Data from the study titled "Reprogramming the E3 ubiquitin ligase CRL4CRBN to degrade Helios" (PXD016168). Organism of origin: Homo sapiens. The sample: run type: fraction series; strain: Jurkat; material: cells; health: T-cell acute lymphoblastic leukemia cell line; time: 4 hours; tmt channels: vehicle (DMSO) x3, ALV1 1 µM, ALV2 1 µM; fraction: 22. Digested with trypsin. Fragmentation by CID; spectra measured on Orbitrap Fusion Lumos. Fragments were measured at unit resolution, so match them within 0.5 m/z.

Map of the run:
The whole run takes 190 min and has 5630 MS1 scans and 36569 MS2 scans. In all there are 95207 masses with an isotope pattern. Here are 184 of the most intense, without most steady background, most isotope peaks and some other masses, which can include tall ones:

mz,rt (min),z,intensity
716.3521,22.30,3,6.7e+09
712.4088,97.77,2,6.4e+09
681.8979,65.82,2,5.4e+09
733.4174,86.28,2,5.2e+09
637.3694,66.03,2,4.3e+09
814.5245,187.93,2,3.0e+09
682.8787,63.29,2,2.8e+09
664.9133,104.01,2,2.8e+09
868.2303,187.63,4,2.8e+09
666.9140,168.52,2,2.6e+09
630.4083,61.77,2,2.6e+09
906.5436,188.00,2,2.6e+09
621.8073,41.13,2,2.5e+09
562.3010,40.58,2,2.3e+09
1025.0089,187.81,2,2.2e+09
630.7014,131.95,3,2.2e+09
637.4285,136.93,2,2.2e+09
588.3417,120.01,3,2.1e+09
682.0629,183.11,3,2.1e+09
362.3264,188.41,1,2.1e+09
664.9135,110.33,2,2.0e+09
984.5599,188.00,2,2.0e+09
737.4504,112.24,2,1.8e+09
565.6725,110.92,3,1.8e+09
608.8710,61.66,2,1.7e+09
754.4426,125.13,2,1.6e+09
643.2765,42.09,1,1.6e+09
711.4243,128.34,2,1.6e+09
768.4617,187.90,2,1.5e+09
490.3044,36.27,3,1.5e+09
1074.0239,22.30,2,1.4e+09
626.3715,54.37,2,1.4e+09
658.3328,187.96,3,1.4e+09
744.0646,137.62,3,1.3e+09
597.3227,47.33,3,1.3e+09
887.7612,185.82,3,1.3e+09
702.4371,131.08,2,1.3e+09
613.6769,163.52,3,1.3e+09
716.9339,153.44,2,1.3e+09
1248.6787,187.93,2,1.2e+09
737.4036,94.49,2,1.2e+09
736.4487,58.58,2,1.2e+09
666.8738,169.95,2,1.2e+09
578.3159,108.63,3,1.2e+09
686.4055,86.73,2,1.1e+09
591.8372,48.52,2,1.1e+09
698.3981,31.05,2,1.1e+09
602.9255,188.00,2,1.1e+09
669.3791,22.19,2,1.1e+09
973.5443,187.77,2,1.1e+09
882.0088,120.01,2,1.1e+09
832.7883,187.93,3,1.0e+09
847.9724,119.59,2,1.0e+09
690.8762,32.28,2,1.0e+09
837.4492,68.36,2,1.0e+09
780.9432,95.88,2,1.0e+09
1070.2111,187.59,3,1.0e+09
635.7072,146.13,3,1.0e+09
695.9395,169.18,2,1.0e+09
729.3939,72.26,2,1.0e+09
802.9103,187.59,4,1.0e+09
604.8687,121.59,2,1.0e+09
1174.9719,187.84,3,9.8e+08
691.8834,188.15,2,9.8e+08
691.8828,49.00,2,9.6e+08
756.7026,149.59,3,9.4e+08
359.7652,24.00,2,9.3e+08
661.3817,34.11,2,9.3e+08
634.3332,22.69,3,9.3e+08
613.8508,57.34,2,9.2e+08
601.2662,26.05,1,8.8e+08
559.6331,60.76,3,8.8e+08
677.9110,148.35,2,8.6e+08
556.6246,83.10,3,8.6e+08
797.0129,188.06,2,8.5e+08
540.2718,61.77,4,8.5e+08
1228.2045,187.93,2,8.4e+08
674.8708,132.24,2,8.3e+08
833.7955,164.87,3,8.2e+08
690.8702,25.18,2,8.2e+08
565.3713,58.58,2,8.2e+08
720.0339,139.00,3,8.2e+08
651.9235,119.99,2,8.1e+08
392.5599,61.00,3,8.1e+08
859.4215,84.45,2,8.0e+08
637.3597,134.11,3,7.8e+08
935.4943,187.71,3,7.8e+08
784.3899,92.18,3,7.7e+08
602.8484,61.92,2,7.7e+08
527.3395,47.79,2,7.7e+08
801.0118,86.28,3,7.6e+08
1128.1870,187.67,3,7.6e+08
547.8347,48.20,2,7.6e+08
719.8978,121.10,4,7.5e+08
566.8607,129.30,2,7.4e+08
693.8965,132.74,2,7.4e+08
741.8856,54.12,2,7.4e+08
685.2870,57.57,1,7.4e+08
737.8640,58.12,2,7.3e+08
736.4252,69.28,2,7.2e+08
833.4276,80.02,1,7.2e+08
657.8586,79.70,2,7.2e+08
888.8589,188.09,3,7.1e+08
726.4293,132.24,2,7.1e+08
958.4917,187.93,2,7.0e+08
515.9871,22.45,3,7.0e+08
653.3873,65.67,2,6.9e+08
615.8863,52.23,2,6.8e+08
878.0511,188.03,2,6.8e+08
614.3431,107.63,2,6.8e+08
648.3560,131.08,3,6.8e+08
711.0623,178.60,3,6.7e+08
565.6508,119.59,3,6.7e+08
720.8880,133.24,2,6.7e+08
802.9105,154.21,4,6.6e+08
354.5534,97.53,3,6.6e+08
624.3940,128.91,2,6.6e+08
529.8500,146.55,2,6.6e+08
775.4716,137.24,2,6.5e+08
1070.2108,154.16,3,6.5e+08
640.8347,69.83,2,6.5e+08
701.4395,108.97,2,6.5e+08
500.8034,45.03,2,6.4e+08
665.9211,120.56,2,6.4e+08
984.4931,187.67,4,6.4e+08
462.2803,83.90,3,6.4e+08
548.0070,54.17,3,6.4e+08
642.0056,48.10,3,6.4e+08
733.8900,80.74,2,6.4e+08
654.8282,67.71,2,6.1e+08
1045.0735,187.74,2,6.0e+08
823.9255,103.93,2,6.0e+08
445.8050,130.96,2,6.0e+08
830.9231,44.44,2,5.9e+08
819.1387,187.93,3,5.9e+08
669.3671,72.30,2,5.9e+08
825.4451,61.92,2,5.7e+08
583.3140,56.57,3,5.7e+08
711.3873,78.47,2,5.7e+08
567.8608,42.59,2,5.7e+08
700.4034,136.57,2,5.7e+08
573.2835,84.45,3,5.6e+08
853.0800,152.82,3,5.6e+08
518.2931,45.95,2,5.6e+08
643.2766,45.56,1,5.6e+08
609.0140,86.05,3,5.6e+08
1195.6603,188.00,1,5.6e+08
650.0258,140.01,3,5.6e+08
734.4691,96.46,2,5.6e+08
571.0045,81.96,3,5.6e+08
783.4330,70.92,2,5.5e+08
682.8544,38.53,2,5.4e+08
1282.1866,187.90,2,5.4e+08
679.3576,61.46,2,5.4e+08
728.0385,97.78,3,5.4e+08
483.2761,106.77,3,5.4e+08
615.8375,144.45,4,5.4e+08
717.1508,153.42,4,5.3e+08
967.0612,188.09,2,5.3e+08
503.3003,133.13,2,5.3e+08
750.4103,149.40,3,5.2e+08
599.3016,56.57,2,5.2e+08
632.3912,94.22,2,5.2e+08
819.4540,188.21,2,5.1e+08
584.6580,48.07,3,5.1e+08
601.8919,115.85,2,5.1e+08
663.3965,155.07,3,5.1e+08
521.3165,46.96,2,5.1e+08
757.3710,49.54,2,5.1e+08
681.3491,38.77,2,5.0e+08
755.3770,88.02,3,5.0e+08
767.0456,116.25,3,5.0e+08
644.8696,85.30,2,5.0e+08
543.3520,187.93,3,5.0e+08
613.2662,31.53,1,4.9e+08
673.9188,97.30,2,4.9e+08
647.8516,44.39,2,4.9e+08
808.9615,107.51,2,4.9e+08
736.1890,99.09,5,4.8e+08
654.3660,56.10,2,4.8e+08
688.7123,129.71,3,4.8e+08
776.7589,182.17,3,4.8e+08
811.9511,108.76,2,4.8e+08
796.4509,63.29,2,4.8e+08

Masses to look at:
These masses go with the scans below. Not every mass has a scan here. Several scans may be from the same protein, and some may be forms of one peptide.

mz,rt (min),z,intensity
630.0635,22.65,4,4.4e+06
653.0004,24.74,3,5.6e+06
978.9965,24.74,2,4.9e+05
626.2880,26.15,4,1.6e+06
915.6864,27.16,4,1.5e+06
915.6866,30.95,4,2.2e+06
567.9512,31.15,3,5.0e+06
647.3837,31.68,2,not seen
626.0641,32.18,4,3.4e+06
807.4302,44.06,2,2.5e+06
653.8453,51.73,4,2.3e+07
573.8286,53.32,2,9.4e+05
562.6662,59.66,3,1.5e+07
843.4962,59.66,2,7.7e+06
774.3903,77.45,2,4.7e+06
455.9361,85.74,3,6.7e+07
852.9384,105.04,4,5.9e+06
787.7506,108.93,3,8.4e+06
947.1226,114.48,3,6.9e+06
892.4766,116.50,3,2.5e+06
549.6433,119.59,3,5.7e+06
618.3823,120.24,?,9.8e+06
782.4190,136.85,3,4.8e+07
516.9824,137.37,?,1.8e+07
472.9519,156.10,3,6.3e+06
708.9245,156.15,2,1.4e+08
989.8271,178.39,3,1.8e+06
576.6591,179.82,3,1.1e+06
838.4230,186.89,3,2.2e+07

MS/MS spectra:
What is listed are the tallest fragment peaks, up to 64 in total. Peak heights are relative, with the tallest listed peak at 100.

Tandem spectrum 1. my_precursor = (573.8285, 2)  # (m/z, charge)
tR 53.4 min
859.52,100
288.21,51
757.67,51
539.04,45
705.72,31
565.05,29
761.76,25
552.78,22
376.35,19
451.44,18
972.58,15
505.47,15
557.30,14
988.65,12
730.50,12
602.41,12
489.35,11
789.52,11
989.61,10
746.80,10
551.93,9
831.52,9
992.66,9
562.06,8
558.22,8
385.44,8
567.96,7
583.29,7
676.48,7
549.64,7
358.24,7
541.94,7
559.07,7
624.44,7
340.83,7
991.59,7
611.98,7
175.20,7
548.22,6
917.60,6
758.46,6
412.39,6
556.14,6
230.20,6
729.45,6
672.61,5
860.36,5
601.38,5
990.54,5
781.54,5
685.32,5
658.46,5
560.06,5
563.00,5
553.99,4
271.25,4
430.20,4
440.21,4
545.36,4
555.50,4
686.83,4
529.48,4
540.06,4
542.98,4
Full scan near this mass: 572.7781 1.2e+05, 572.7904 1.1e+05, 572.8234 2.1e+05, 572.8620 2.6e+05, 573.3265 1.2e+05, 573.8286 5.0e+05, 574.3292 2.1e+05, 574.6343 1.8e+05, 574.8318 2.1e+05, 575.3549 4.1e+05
What each peak is: 175.20 y1; 271.25 y2-NH3; 288.21 y2; 358.24 b1; 489.35 b2; 545.36 y4; 565.05 precursor-H2O²⁺; 602.41 b3; 658.46 y5; 730.50 b4; 789.52 y6; 831.52 a5; 859.52 b5; 860.36 b5 isotope; 972.58 b6
Likeliest peptide: (tmt)-QMLQEIR (confidence 98%)

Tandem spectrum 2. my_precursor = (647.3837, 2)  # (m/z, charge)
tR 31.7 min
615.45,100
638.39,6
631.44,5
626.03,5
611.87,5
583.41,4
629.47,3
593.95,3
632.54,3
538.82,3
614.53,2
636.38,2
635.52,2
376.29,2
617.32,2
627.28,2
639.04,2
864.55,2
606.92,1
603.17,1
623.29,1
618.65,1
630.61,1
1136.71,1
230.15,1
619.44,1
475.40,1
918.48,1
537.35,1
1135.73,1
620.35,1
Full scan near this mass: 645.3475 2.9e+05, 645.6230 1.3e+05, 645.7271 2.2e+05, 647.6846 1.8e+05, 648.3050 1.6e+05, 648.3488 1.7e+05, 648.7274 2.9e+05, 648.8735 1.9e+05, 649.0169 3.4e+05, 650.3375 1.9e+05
What each peak is: 376.29 y1; 638.39 precursor-H2O²⁺; 918.48 b6
Likeliest peptide: (tmt)-M(ox)SNLQVK(tmt) (confidence 90%)

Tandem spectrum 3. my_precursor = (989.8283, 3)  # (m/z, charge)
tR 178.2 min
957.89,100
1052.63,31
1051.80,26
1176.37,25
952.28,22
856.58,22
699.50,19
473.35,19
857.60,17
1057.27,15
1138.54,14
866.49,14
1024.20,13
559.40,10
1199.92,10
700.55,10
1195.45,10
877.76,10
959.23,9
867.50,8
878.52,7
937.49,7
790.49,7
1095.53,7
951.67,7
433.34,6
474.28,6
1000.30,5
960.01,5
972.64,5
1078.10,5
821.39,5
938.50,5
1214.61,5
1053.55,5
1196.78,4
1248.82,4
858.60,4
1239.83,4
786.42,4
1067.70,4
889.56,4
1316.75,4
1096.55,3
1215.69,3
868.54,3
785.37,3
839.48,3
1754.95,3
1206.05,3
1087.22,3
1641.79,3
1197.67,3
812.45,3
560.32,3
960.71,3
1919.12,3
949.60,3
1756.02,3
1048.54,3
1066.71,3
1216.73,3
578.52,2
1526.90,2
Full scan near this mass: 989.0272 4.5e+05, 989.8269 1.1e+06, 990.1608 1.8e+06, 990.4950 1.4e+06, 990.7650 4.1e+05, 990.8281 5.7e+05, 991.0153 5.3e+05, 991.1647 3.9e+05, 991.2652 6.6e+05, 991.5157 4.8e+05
What each peak is: 473.35 y2; 474.28 y2 isotope; 559.40 b3; 560.32 b3 isotope; 699.50 y4; 700.55 y4 isotope; 839.48 y6-H3PO4; 856.58 b6; 866.49 y5; 867.50 y5 isotope; 877.76 b14²⁺; 937.49 y6; 938.50 y6 isotope; 951.67 y14²⁺; 959.23 b15²⁺ or y15-H3PO4²⁺; 1051.80 b17²⁺; 1066.71 b8; 1214.61 y8; 1215.69 y8 isotope
Likeliest peptide: (tmt)-LSEPSLPIEDSQDLYNAS(ph)PEPK(tmt) (confidence 95%)

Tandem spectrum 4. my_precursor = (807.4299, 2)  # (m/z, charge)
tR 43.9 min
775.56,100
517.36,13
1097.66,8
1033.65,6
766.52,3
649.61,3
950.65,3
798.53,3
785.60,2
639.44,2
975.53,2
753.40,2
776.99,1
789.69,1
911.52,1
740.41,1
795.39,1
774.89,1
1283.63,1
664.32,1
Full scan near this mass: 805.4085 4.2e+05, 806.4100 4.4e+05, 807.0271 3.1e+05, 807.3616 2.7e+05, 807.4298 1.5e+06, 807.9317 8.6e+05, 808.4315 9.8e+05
What each peak is: 517.36 b3; 798.53 precursor-H2O²⁺; 950.65 y9; 975.53 b7; 1097.66 y10
Likeliest peptide: (tmt)-TADM(ox)PLTPNPVGR (confidence 90%)

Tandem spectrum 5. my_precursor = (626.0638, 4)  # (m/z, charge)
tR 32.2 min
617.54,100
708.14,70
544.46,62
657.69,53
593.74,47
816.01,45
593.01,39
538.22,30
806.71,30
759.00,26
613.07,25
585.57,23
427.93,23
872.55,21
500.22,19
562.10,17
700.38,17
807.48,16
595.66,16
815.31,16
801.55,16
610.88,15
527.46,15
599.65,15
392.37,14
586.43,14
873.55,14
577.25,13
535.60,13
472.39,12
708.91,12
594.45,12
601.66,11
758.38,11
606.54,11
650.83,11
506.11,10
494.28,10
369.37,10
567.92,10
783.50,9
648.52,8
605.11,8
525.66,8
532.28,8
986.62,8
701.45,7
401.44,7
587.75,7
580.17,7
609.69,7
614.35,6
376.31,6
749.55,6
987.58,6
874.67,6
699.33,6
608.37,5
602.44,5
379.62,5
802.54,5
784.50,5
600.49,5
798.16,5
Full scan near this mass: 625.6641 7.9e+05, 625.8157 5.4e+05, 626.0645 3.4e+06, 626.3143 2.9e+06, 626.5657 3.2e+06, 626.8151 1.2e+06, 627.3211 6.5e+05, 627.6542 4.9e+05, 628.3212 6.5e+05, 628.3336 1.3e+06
What each peak is: 369.37 y4²⁺; 376.31 y1; 472.39 b2; 527.46 y7²⁺; 567.92 y13³⁺; 585.57 b3; 593.01 y8²⁺; 601.66 y14³⁺; 657.69 y9²⁺; 700.38 b4; 701.45 b4 isotope; 708.14 y10²⁺; 758.38 y11²⁺; 783.50 b5-H2O; 784.50 b5-H2O isotope; 801.55 b5; 802.54 b5 isotope; 815.31 y12²⁺; 872.55 b6; 873.55 b6 isotope; 986.62 b7; 987.58 b7 isotope
Likeliest peptide: (tmt)-EIIDTANTTEMNSDHHSK(tmt) (confidence 99%)

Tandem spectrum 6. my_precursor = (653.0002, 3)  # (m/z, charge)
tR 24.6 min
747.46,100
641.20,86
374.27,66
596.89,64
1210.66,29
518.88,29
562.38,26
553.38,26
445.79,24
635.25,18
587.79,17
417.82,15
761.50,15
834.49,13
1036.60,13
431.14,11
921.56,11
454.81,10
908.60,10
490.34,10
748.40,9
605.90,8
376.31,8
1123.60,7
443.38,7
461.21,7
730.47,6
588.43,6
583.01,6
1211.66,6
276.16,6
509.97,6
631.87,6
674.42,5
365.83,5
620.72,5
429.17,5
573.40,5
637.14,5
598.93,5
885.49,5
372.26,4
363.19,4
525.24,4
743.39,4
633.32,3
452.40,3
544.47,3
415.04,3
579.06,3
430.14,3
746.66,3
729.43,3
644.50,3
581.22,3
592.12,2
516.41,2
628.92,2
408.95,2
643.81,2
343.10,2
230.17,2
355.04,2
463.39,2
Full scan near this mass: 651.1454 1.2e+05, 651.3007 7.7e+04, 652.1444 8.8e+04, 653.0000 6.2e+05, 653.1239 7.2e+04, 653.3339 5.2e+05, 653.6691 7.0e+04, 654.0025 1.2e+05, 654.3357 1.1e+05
What each peak is: 374.27 y4²⁺; 376.31 y1; 417.82 y5²⁺; 445.79 b6-H2O²⁺; 454.81 b6²⁺; 461.21 y6²⁺; 490.34 y2; 518.88 b7²⁺; 525.24 y7²⁺; 553.38 b8-H2O²⁺; 562.38 b8²⁺; 573.40 b3; 596.89 b9-H2O²⁺; 598.93 y8²⁺; 605.90 b9²⁺; 674.42 b4; 729.43 y4-H2O; 730.47 y4-NH3; 747.46 y4; 748.40 y4 isotope; 761.50 b5; 834.49 y5; 908.60 b6; 921.56 y6; 1036.60 b7; 1123.60 b8; 1210.66 b9; 1211.66 b9 isotope
Likeliest peptide: (tmt)-SQQTSFQSSPC(cam)NK(tmt) (confidence 99%)

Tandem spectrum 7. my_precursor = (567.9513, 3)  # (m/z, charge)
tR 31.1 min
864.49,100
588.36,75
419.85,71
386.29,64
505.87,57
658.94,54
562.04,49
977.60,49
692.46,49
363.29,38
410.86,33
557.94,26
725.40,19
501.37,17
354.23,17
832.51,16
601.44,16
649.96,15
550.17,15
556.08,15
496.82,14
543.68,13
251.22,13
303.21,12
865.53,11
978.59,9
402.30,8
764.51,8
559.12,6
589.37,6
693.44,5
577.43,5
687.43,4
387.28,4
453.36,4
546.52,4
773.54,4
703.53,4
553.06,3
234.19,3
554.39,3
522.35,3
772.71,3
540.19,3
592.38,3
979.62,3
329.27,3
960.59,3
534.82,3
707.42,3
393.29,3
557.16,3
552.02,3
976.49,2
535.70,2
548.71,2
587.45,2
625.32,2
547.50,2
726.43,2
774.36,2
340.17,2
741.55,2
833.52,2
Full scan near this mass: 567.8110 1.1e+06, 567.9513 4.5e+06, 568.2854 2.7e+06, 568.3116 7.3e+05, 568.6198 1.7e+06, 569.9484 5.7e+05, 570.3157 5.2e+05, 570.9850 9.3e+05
What each peak is: 251.22 y5²⁺; 329.27 y3; 354.23 y7-H2O²⁺; 363.29 y7²⁺; 386.29 y4; 387.28 y4 isotope; 393.29 b1; 419.85 y8²⁺; 496.82 y10-H2O²⁺; 501.37 y5; 505.87 y10²⁺; 557.94 b8²⁺; 562.04 precursor-H2O³⁺; 577.43 b3; 588.36 y6; 589.37 y6 isotope; 601.44 b9²⁺; 649.96 b10-H2O²⁺; 658.94 b10²⁺; 687.43 b11²⁺; 692.46 b4; 693.44 b4 isotope; 707.42 y7-H2O; 725.40 y7; 726.43 y7 isotope; 764.51 b13²⁺; 864.49 b6; 865.53 b6 isotope; 977.60 b7; 978.59 b7 isotope
Likeliest peptide: (tmt)-YLADGDLHSDGPGR (confidence 99%)

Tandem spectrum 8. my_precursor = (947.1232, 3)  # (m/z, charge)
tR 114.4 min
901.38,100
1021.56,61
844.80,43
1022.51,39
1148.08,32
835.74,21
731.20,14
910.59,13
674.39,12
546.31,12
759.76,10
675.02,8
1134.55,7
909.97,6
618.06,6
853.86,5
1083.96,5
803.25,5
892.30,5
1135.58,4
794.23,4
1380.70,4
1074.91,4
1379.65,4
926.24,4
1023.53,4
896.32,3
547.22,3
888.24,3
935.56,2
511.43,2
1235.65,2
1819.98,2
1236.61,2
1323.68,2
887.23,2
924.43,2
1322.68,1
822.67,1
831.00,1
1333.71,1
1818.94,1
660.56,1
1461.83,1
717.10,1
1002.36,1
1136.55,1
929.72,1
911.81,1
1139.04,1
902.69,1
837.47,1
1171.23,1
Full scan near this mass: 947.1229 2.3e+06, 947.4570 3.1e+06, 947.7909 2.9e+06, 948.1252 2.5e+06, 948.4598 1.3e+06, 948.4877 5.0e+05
What each peak is: 511.43 y8²⁺; 546.31 y4; 547.22 y4 isotope; 618.06 b9²⁺; 674.39 y5; 731.20 b11²⁺; 759.76 b12²⁺; 901.38 b15-H2O²⁺ or b15-NH3²⁺; 909.97 b15²⁺; 924.43 y7; 1021.56 y8; 1022.51 y8 isotope; 1134.55 y9; 1135.58 y9 isotope; 1235.65 y10; 1236.61 y10 isotope; 1322.68 y11; 1379.65 y12; 1380.70 y12 isotope; 1818.94 b15
Likeliest peptide: (tmt)-ESSHNSSFELIGSTIPSYQPC(cam)NR (confidence 90%)

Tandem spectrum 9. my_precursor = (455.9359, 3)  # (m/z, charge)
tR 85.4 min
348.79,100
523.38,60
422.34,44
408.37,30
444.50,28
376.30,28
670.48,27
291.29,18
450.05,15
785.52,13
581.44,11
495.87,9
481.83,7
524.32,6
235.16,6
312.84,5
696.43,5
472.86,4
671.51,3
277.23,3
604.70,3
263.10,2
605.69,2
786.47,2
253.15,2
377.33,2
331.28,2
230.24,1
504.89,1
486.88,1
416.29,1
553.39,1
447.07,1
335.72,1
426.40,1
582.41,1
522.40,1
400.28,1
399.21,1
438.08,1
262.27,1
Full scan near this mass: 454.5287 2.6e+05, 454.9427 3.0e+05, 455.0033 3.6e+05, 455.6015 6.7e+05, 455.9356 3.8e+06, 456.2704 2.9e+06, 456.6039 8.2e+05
What each peak is: 291.29 b3²⁺; 348.79 b4²⁺; 376.30 y1; 377.33 y1 isotope; 422.34 b5²⁺; 444.50 b2; 450.05 precursor-H2O³⁺; 495.87 b6²⁺; 523.38 y2; 524.32 y2 isotope; 581.44 b3; 582.41 b3 isotope; 670.48 y3; 671.51 y3 isotope; 696.43 b4; 785.52 y4; 786.47 y4 isotope
Likeliest peptide: (tmt)-TIHDFFK(tmt) (confidence 99%)

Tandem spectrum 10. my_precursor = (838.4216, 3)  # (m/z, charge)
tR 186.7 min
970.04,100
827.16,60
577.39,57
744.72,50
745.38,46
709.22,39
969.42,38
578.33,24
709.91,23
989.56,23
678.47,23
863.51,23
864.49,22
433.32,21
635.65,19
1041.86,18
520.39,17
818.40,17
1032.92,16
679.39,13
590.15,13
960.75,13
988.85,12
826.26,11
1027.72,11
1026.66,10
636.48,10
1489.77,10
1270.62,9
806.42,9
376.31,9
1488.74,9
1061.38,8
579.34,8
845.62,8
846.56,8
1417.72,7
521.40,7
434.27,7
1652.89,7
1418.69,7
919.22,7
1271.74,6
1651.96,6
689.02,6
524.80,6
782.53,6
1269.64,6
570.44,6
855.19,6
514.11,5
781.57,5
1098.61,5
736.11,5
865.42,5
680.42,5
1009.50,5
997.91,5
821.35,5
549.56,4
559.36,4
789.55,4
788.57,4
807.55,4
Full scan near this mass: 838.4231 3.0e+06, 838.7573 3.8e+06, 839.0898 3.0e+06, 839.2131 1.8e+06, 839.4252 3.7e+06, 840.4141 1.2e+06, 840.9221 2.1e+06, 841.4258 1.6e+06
What each peak is: 376.31 y1; 433.32 y2; 434.27 y2 isotope; 520.39 y3; 521.40 y3 isotope; 577.39 y4 or b3; 635.65 b9²⁺; 678.47 y5; 709.22 b10²⁺; 744.72 b11²⁺; 781.57 b5; 788.57 y6-H2O; 789.55 y6-NH3; 806.42 y6; 807.55 y6 isotope; 826.26 b12²⁺; 863.51 y7; 969.42 y16²⁺ or b15²⁺; 1009.50 y8-NH3; 1026.66 y8; 1269.64 b9
Likeliest peptide: (tmt)-AFEGFNTC(cam)LFAYGQTGSGK(tmt) (confidence 99%)

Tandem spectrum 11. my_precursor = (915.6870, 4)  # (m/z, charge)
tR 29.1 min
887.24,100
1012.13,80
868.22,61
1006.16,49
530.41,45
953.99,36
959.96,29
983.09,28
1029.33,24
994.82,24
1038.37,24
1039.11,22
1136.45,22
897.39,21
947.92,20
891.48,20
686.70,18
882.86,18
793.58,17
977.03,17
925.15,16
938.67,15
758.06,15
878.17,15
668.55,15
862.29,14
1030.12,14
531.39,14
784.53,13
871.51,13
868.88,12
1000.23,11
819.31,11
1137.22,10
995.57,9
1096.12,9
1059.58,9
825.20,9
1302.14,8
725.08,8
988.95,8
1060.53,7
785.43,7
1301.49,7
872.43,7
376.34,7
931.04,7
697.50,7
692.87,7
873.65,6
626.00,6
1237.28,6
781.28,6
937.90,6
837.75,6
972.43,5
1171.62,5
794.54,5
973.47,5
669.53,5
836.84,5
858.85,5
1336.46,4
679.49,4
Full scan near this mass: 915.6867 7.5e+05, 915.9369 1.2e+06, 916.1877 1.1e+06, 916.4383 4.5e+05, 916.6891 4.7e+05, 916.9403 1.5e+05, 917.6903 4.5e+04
What each peak is: 376.34 y1; 530.41 y3; 531.39 y3 isotope; 697.50 y4; 725.08 b20³⁺; 758.06 b21³⁺; 793.58 b14²⁺ or y13²⁺; 868.22 b24³⁺; 871.51 y6 or b16-H2O²⁺; 891.48 precursor-H3PO4⁴⁺; 937.90 b17²⁺; 972.43 y7; 994.82 b18²⁺ or y17²⁺; 1059.58 y8; 1060.53 y8 isotope; 1136.45 b21²⁺
Likeliest peptide: (tmt)-SPSPSSPAAVNHHSSSDISPVSNESTSSS(ph)PGK(tmt) (confidence 95%)

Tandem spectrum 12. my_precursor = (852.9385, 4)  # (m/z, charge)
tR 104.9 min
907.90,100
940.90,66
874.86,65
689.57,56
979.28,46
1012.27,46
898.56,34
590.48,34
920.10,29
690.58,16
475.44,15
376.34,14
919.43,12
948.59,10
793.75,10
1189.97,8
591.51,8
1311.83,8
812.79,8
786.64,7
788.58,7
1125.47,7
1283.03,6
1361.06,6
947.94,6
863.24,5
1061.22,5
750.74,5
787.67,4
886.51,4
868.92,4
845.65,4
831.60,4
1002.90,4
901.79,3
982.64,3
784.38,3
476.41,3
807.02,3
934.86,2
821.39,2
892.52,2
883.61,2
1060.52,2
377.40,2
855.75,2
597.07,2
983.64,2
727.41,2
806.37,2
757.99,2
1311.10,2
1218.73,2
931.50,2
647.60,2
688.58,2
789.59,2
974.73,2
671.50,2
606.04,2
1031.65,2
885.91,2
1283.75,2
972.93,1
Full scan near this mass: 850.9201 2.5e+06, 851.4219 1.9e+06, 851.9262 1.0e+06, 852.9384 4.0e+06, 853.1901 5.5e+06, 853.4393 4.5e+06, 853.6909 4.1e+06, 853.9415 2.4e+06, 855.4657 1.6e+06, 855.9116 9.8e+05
What each peak is: 376.34 y1; 377.40 y1 isotope; 475.44 y2; 476.41 y2 isotope; 590.48 y3; 591.51 y3 isotope; 689.57 y4; 690.58 y4 isotope; 786.64 y13²⁺; 788.58 y5; 789.59 y5 isotope; 793.75 b20³⁺; 845.65 y6; 863.24 b14²⁺; 874.86 b23³⁺; 907.90 b24³⁺; 919.43 b15²⁺; 940.90 b25³⁺; 979.28 b26³⁺; 1012.27 b27³⁺; 1031.65 y8; 1060.52 b18²⁺; 1189.97 b20²⁺
Likeliest peptide: (tmt)-EGHSPEGSTVTYHLLGPQEEGEGVVDVK(tmt) (confidence 99%)

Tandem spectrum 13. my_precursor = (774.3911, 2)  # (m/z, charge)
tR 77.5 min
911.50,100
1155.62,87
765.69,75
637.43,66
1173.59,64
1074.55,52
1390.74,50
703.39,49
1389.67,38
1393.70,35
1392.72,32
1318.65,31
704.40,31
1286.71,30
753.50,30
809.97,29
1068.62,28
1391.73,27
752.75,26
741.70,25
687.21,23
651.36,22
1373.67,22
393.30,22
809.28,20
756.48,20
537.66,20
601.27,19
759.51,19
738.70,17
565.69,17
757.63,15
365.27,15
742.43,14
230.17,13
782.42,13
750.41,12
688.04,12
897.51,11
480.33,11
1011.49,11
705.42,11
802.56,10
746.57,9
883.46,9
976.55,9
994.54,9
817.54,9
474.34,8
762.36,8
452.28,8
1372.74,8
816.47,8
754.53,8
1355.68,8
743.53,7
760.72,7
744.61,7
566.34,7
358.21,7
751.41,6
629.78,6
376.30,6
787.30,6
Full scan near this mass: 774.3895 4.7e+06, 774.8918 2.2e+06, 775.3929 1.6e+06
What each peak is: 358.21 y3-NH3; 365.27 a1; 393.30 b1; 452.28 a2; 474.34 y4; 480.33 b2; 637.43 y5; 651.36 b4; 765.69 precursor-H2O²⁺; 782.42 b5; 883.46 a6; 897.51 y7; 911.50 b6; 994.54 y8-NH3; 1011.49 y8; 1068.62 y9; 1074.55 b7; 1155.62 y10; 1173.59 b8; 1286.71 b9; 1355.68 b10-H2O; 1373.67 b10
Likeliest peptide: (tmt)-YSGNMEYVISR (confidence 99%)

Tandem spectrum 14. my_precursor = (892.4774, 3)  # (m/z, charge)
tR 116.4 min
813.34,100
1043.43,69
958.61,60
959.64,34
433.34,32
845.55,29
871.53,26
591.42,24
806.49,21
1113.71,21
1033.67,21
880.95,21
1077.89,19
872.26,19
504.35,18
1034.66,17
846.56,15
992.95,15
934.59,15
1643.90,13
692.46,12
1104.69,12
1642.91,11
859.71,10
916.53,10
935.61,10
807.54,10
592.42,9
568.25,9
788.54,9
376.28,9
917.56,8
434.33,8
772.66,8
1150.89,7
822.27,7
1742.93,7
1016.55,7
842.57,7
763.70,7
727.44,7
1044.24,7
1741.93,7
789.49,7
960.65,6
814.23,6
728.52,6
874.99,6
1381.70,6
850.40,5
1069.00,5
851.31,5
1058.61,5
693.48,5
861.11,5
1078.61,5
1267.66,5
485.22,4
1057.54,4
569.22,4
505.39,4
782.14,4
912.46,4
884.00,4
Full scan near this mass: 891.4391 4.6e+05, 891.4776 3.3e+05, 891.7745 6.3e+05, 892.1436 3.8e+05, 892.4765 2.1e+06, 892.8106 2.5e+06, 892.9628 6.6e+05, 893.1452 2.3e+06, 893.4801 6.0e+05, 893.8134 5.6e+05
What each peak is: 376.28 y1; 433.34 y2; 434.33 y2 isotope; 504.35 y3; 505.39 y3 isotope; 591.42 y4; 592.42 y4 isotope; 692.46 y5; 693.48 y5 isotope; 772.66 b12²⁺; 788.54 y6-H2O; 806.49 y6; 807.54 y6 isotope; 813.34 b13-H2O²⁺; 822.27 b13²⁺; 845.55 b6; 846.56 b6 isotope; 859.71 y14²⁺; 871.53 b14²⁺; 934.59 y7; 958.61 b7; 959.64 b7 isotope; 992.95 b16²⁺; 1016.55 y8-NH3; 1033.67 y8; 1034.66 y8 isotope; 1043.43 b17²⁺; 1077.89 b18-H2O²⁺; 1150.89 b20²⁺; 1642.91 b13; 1643.90 b13 isotope; 1741.93 b14; 1742.93 b14 isotope
Likeliest peptide: (tmt)-SAENTILPEEETVVQNTSAGK(tmt) (confidence 99%)

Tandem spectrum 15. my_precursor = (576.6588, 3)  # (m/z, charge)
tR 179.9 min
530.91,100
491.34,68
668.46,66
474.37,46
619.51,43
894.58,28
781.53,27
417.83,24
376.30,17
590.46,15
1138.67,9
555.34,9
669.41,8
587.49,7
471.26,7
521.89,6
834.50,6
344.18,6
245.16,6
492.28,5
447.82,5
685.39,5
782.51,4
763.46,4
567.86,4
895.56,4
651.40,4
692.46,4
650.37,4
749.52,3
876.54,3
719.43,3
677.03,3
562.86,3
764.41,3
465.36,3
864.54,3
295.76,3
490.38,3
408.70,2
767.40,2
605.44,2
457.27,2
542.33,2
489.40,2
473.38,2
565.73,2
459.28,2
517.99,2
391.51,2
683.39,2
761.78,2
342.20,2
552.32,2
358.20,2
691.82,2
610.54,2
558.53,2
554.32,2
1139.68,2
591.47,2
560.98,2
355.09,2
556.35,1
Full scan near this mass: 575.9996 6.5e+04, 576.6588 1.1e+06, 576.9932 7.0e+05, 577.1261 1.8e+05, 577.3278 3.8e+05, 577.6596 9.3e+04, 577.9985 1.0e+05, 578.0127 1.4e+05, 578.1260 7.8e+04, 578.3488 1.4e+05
What each peak is: 295.76 y3²⁺; 376.30 y1; 417.83 y5²⁺; 447.82 b8²⁺; 473.38 y2-H2O; 474.37 y6²⁺; 491.34 y2; 492.28 y2 isotope; 530.91 y7²⁺; 555.34 b5; 556.35 b5 isotope; 587.49 y8²⁺; 590.46 y3; 591.47 y3 isotope; 619.51 b11²⁺; 650.37 b6-H2O; 651.40 b6-NH3; 668.46 b6; 669.41 b6 isotope; 677.03 b12²⁺; 692.46 y10²⁺; 719.43 y4; 749.52 y11²⁺; 763.46 b7-H2O; 781.53 b7; 782.51 b7 isotope; 834.50 y5; 876.54 b8-H2O; 894.58 b8; 895.56 b8 isotope; 1138.67 b10; 1139.68 b10 isotope
Likeliest peptide: TENPLILIDEVDK(tmt) (confidence 99%)

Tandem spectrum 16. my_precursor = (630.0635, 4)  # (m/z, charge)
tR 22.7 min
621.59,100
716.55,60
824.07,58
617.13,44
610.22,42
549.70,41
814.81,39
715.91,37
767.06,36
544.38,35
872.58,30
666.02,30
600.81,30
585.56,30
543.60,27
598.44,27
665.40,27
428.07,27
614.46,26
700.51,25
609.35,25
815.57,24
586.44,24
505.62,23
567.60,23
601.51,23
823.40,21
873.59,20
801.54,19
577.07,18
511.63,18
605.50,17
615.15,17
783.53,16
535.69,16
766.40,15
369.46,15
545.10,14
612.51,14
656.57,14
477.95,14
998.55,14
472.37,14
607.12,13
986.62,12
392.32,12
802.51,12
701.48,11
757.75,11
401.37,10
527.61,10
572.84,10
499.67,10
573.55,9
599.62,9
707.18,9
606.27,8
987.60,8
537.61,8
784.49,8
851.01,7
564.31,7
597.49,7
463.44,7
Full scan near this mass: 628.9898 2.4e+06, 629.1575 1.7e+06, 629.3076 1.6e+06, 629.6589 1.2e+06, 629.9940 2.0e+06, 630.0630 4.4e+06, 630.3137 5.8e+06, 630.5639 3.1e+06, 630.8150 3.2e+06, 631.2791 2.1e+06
Compared with scan 5, this peptide measures about 16.00 Da heavier. The peaks in common include that scan's b2, b3, b4, b5, b6 and b7. Moved by the same mass, divided by the ion's charge: scan 5's y9²⁺ to 665.40, y10²⁺ to 715.91, y11²⁺ to 766.40, y12²⁺ to 823.40.
What each peak is: 463.44 y2; 472.37 b2; 549.70 y12³⁺; 585.56 b3; 665.40 y9²⁺; 700.51 b4; 701.48 b4 isotope; 715.91 y10²⁺; 766.40 y11²⁺; 783.53 b5-H2O; 784.49 b5-H2O isotope; 801.54 b5; 802.51 b5 isotope; 823.40 y12²⁺; 872.58 b6; 873.59 b6 isotope; 986.62 b7; 987.60 b7 isotope
Likeliest peptide: (tmt)-EIIDTANTTEM(ox)NSDHHSK(tmt) (confidence 99%)

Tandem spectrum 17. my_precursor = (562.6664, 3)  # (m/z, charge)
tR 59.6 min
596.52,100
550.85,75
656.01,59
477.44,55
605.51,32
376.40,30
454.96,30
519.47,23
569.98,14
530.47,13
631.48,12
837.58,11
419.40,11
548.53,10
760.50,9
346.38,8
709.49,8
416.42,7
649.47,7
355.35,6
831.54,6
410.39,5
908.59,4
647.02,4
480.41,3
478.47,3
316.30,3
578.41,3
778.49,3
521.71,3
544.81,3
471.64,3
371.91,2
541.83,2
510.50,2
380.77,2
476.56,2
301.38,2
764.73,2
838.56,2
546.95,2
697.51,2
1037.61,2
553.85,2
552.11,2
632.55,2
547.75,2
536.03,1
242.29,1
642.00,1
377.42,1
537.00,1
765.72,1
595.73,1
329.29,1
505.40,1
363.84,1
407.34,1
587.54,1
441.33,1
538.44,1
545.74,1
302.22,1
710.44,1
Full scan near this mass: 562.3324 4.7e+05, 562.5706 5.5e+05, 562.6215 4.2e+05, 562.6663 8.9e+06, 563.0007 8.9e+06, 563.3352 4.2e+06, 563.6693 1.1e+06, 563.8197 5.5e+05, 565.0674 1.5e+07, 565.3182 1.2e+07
What each peak is: 301.38 b1; 376.40 y1; 377.42 y1 isotope; 410.39 b6-H2O²⁺; 416.42 y6-H2O²⁺; 419.40 b6²⁺; 454.96 b7²⁺; 477.44 y2; 478.47 y2 isotope; 480.41 y7-H2O²⁺; 510.50 b8-H2O²⁺; 519.47 b8²⁺; 530.47 y3-H2O; 548.53 y3; 569.98 b9²⁺; 578.41 b4-H2O; 596.52 y9²⁺ or b4; 605.51 b10²⁺; 631.48 y4-H2O; 632.55 y4-H2O isotope; 647.02 b11-H2O²⁺; 649.47 y4; 656.01 b11²⁺; 709.49 b5; 710.44 b5 isotope; 760.50 y5-H2O; 778.49 y5; 831.54 y6-H2O; 837.58 b6; 838.56 b6 isotope; 908.59 b7
Likeliest peptide: (tmt)-APPTLQAETATK(tmt) (confidence 99%)

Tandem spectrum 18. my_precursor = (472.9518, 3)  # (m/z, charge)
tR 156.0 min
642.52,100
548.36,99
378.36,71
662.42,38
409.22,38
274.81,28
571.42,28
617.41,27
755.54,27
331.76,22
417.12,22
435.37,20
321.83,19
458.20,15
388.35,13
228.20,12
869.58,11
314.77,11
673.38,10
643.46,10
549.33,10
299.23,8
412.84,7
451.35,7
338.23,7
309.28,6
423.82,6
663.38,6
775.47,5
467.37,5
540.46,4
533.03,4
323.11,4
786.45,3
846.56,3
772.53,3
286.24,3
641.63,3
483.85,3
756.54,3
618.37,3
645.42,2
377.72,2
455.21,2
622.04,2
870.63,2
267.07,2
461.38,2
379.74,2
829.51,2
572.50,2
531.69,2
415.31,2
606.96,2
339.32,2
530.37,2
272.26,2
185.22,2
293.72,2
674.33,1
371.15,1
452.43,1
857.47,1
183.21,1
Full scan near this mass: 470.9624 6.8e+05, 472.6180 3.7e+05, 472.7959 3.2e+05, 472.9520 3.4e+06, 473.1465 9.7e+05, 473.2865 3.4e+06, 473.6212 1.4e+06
What each peak is: 274.81 y4²⁺; 321.83 b4²⁺; 331.76 y5²⁺; 338.23 y2; 378.36 b5²⁺; 388.35 y6²⁺; 423.82 y7²⁺; 435.37 b6²⁺; 451.35 y3; 452.43 y3 isotope; 458.20 b2; 483.85 b7²⁺; 540.46 b8²⁺; 548.36 y4; 549.33 y4 isotope; 571.42 b3; 572.50 b3 isotope; 622.04 b9²⁺; 642.52 b4; 643.46 b4 isotope; 645.42 y5-NH3; 662.42 y5; 663.38 y5 isotope; 755.54 b5; 756.54 b5 isotope; 775.47 y6; 846.56 y7; 869.58 b6; 870.63 b6 isotope
Likeliest peptide: (tmt)-DIIALNPLYR (confidence 99%)

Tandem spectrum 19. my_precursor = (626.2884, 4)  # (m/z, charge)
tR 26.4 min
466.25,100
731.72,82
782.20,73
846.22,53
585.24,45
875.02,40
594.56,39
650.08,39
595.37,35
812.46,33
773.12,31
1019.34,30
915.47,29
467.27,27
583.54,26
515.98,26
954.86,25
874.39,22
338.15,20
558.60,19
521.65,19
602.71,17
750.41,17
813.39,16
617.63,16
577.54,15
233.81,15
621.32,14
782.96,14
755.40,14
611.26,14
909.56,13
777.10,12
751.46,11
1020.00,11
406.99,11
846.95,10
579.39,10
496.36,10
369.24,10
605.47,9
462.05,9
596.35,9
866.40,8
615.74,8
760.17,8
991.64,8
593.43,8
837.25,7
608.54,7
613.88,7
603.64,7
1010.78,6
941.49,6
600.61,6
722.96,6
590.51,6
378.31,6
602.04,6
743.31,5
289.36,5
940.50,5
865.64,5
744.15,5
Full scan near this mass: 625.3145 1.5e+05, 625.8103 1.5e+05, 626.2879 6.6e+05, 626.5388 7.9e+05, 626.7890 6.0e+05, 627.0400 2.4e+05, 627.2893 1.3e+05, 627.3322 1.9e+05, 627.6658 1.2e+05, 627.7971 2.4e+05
What each peak is: 233.81 y4²⁺; 369.24 y3; 378.31 y6²⁺; 406.99 y7²⁺; 466.25 y4; 467.27 y4 isotope; 521.65 y9²⁺; 585.24 y14³⁺; 593.43 a3; 602.71 y10²⁺; 621.32 b3; 650.08 b8²⁺; 731.72 b9²⁺; 750.41 b4; 755.40 y6; 773.12 b10-H2O²⁺; 782.20 b10²⁺; 812.46 y7; 813.39 y7 isotope; 846.22 b11²⁺; 865.64 b12-H2O²⁺; 874.39 b12²⁺; 940.50 y8; 941.49 y15²⁺; 954.86 b13²⁺; 1019.34 b14²⁺
Likeliest peptide: (tmt)-YIDEYRNDYTQGC(cam)EPGHR (confidence 99%)

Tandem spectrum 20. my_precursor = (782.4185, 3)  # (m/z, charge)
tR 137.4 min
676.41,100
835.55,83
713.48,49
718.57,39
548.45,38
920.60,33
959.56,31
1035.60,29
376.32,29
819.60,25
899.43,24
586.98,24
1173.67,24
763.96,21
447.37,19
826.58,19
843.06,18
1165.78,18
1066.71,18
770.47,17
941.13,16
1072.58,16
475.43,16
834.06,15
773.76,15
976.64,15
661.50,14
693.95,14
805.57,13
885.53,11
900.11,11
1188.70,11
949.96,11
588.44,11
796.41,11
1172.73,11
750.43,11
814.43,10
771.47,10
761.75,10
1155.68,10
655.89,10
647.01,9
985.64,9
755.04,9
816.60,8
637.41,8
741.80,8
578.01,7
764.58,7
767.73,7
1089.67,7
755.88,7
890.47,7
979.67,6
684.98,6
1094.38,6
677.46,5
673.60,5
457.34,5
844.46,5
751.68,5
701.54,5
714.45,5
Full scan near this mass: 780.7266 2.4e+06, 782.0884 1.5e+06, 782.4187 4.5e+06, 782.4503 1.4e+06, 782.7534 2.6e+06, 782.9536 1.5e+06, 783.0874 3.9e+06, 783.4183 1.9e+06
What each peak is: 376.32 y1; 447.37 y2; 548.45 y3; 578.01 y9-H2O²⁺; 586.98 y9²⁺; 637.41 y10²⁺; 647.01 b10-H2O²⁺; 655.89 b10²⁺; 661.50 y4; 676.41 b4; 677.46 b4 isotope; 684.98 y11-H2O²⁺; 693.95 y11²⁺; 701.54 y5-NH3; 713.48 b11²⁺; 718.57 y5; 755.04 b12-H2O²⁺; 763.96 b12²⁺; 805.57 b13-H2O²⁺; 814.43 b13²⁺; 819.60 y6; 826.58 b6-H2O or y14-H2O²⁺; 834.06 b14-H2O²⁺; 835.55 y14²⁺; 843.06 b14²⁺; 844.46 b6; 890.47 b15-H2O²⁺; 899.43 b15²⁺; 920.60 y7; 949.96 b16²⁺ or y16²⁺; 959.56 b7; 976.64 b17-H2O²⁺; 985.64 b17²⁺; 1035.60 y8; 1072.58 b8; 1155.68 b9-H2O or y9-NH3; 1172.73 y9; 1173.67 b9
Likeliest peptide: (tmt)-MSLDPADLTHDTTGLTAK(tmt) (confidence 99%)

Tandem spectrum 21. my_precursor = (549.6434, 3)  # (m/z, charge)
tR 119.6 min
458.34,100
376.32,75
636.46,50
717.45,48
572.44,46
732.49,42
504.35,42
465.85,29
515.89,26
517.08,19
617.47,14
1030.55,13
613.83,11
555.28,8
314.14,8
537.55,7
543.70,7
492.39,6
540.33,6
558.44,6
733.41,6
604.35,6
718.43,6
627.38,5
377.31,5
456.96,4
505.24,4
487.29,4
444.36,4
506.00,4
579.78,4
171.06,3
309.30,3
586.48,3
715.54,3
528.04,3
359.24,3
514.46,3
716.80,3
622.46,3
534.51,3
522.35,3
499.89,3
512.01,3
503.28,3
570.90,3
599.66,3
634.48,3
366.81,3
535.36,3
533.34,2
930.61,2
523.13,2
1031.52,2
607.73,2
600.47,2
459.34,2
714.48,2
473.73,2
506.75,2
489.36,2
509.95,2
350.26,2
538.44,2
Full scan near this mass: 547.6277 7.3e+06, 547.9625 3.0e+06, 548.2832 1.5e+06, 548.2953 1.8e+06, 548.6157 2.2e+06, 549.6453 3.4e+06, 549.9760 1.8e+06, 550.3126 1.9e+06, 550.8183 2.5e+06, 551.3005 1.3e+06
What each peak is: 376.32 y1; 377.31 y1 isotope; 489.36 y2; 504.35 b4; 505.24 b4 isotope; 515.89 y6²⁺ or b8²⁺; 572.44 y7²⁺; 579.78 b9²⁺; 617.47 y3; 636.46 y8²⁺ or b10²⁺; 1030.55 b8 or y6
Likeliest peptide: M(ox)DLQLHIYQLK(tmt) (confidence 98%)

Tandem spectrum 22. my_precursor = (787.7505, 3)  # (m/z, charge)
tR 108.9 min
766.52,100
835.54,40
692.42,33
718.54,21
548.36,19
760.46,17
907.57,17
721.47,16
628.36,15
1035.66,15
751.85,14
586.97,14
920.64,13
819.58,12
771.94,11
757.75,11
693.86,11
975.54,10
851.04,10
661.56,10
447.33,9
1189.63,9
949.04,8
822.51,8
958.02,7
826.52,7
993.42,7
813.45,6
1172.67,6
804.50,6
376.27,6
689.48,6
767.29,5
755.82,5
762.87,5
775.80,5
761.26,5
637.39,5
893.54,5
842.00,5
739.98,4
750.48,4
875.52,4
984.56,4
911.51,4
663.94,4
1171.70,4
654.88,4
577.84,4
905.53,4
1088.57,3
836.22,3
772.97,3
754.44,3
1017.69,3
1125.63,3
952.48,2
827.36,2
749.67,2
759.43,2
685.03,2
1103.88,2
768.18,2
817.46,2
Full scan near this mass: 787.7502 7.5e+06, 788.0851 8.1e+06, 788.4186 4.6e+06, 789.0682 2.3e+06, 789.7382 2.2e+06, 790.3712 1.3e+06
Relative to scan 20, the neutral mass is about 16.00 Da heavier. Recurring here: scan 20's y6, y7, y8, y9, y9²⁺, y10²⁺, y11²⁺ and y14²⁺. Moved by the same mass, divided by the ion's charge: that scan's b4 to 692.42, b7 to 975.54, b8 to 1088.57, b9 to 1189.63, b10²⁺ to 663.94.
What each peak is: 376.27 y1; 447.33 y2; 548.36 y3; 586.97 y9²⁺; 628.36 y10-H2O²⁺; 637.39 y10²⁺; 661.56 y4; 663.94 b10²⁺; 692.42 b4; 693.86 y11²⁺; 718.54 y5; 721.47 b11²⁺; 751.85 y12²⁺; 771.94 b12²⁺; 819.58 y6; 822.51 b13²⁺; 835.54 y14²⁺; 851.04 b14²⁺; 907.57 b15²⁺; 920.64 y7; 949.04 b16-H2O²⁺; 958.02 b16²⁺; 975.54 b7; 1017.69 y8-H2O; 1035.66 y8; 1088.57 b8; 1172.67 y9; 1189.63 b9
Likeliest peptide: (tmt)-M(ox)SLDPADLTHDTTGLTAK(tmt) (confidence 99%)

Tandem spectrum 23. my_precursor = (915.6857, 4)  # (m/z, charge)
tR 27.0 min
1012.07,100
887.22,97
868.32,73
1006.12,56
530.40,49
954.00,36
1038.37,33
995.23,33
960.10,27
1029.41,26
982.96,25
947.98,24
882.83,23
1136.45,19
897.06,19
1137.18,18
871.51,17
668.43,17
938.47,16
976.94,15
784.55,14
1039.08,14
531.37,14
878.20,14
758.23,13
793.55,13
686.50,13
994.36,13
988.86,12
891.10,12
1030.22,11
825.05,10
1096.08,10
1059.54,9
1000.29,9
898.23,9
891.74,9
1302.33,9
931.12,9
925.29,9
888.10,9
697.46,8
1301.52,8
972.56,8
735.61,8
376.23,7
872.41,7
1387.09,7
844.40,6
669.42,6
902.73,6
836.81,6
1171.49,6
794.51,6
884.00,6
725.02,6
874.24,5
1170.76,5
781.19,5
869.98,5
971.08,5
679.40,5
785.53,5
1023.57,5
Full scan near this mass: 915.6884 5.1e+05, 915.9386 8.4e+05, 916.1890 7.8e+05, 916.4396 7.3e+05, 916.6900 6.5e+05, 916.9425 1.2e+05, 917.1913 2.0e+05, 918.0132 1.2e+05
Same precursor as scan 11, but 2 min earlier. Shared peaks include that scan's b21²⁺, y1, y3, y4, y7 and y8.
What each peak is: 376.23 y1; 530.40 y3; 531.37 y3 isotope; 679.40 y4-H2O; 686.50 y5-H3PO4; 697.46 y4; 784.55 y5; 785.53 y5 isotope; 793.55 b14²⁺ or y13²⁺; 825.05 b23³⁺; 844.40 y15-H3PO4²⁺; 871.51 y6; 872.41 y6 isotope; 897.06 b25³⁺; 972.56 y7; 994.36 y17²⁺ or b18²⁺; 1038.37 b19²⁺ or y18²⁺; 1059.54 y8; 1136.45 b21²⁺; 1301.52 b24²⁺
Likeliest peptide: (tmt)-SPSPSSPAAVNHHSSSDISPVSNESTSSS(ph)PGK(tmt) (confidence 95%)

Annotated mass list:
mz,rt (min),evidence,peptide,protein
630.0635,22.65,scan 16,(tmt)-EIIDTANTTEM(ox)NSDHHSK(tmt),CLSPN
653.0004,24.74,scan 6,(tmt)-SQQTSFQSSPC(cam)NK(tmt),NFX1
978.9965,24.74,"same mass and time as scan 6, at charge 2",(tmt)-SQQTSFQSSPC(cam)NK(tmt),NFX1
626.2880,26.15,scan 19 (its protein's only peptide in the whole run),(tmt)-YIDEYRNDYTQGC(cam)EPGHR,CLK1 (rests on one peptide)
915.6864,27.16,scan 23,(tmt)-SPSPSSPAAVNHHSSSDISPVSNESTSSS(ph)PGK(tmt),PEX14
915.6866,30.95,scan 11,(tmt)-SPSPSSPAAVNHHSSSDISPVSNESTSSS(ph)PGK(tmt),PEX14
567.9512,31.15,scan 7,(tmt)-YLADGDLHSDGPGR,CLSPN
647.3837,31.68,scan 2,(tmt)-M(ox)SNLQVK(tmt),KIF14
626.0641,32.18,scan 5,(tmt)-EIIDTANTTEMNSDHHSK(tmt),CLSPN
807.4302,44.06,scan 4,(tmt)-TADM(ox)PLTPNPVGR,KIF14
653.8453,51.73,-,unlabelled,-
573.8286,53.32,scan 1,(tmt)-QMLQEIR,LATS1
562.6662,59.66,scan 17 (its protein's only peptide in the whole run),(tmt)-APPTLQAETATK(tmt),POM121 (or a close relative) (rests on one peptide)
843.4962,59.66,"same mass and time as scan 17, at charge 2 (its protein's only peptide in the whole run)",(tmt)-APPTLQAETATK(tmt),POM121 (or a close relative) (rests on one peptide)
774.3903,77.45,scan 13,(tmt)-YSGNMEYVISR,LATS1
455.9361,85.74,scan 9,(tmt)-TIHDFFK(tmt),CLSPN
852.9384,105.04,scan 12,(tmt)-EGHSPEGSTVTYHLLGPQEEGEGVVDVK(tmt),PEX14
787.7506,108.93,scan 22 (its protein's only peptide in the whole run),(tmt)-M(ox)SLDPADLTHDTTGLTAK(tmt),NENF (rests on one peptide)
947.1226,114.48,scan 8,(tmt)-ESSHNSSFELIGSTIPSYQPC(cam)NR,CLSPN
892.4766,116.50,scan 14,(tmt)-SAENTILPEEETVVQNTSAGK(tmt),KIF14
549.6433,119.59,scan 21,M(ox)DLQLHIYQLK(tmt),CADPS
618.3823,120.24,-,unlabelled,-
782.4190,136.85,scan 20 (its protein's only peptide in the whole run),(tmt)-MSLDPADLTHDTTGLTAK(tmt),NENF (rests on one peptide)
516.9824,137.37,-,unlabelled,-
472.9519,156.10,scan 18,(tmt)-DIIALNPLYR,LONP1
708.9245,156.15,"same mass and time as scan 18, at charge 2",(tmt)-DIIALNPLYR,LONP1
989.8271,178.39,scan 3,(tmt)-LSEPSLPIEDSQDLYNAS(ph)PEPK(tmt),CLSPN
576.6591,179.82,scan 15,TENPLILIDEVDK(tmt),LONP1
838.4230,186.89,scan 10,(tmt)-AFEGFNTC(cam)LFAYGQTGSGK(tmt),KIF14

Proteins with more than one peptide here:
- Scans 1 and 13: 2 peptides of Serine/threonine-protein kinase LATS1 (LATS1, O95835). These scans cover residues 29-35 and 277-287 of its 1130 residues.
- Scans 2, 4, 10 and 14: 4 peptides of Kinesin-like protein KIF14 (KIF14, Q15058). These scans cover residues 75-87, 308-314, 329-349 and 435-453 of its 1648 residues.
- Scans 3, 5, 7, 8, 9 and 16: 5 peptides of Claspin (CLSPN, Q9HAW4). These scans cover residues 313-319, 346-363, 769-791, 829-850 and 1121-1134 of its 1339 residues.
- Scans 11, 12 and 23: 2 peptides of Peroxisomal membrane protein PEX14 (PEX14, O75381). These scans cover residues 247-306 of its 377 residues.
- Scans 15 and 18: 2 peptides of Lon protease homolog, mitochondrial (LONP1, P36776). These scans cover residues 302-311 and 582-594 of its 959 residues.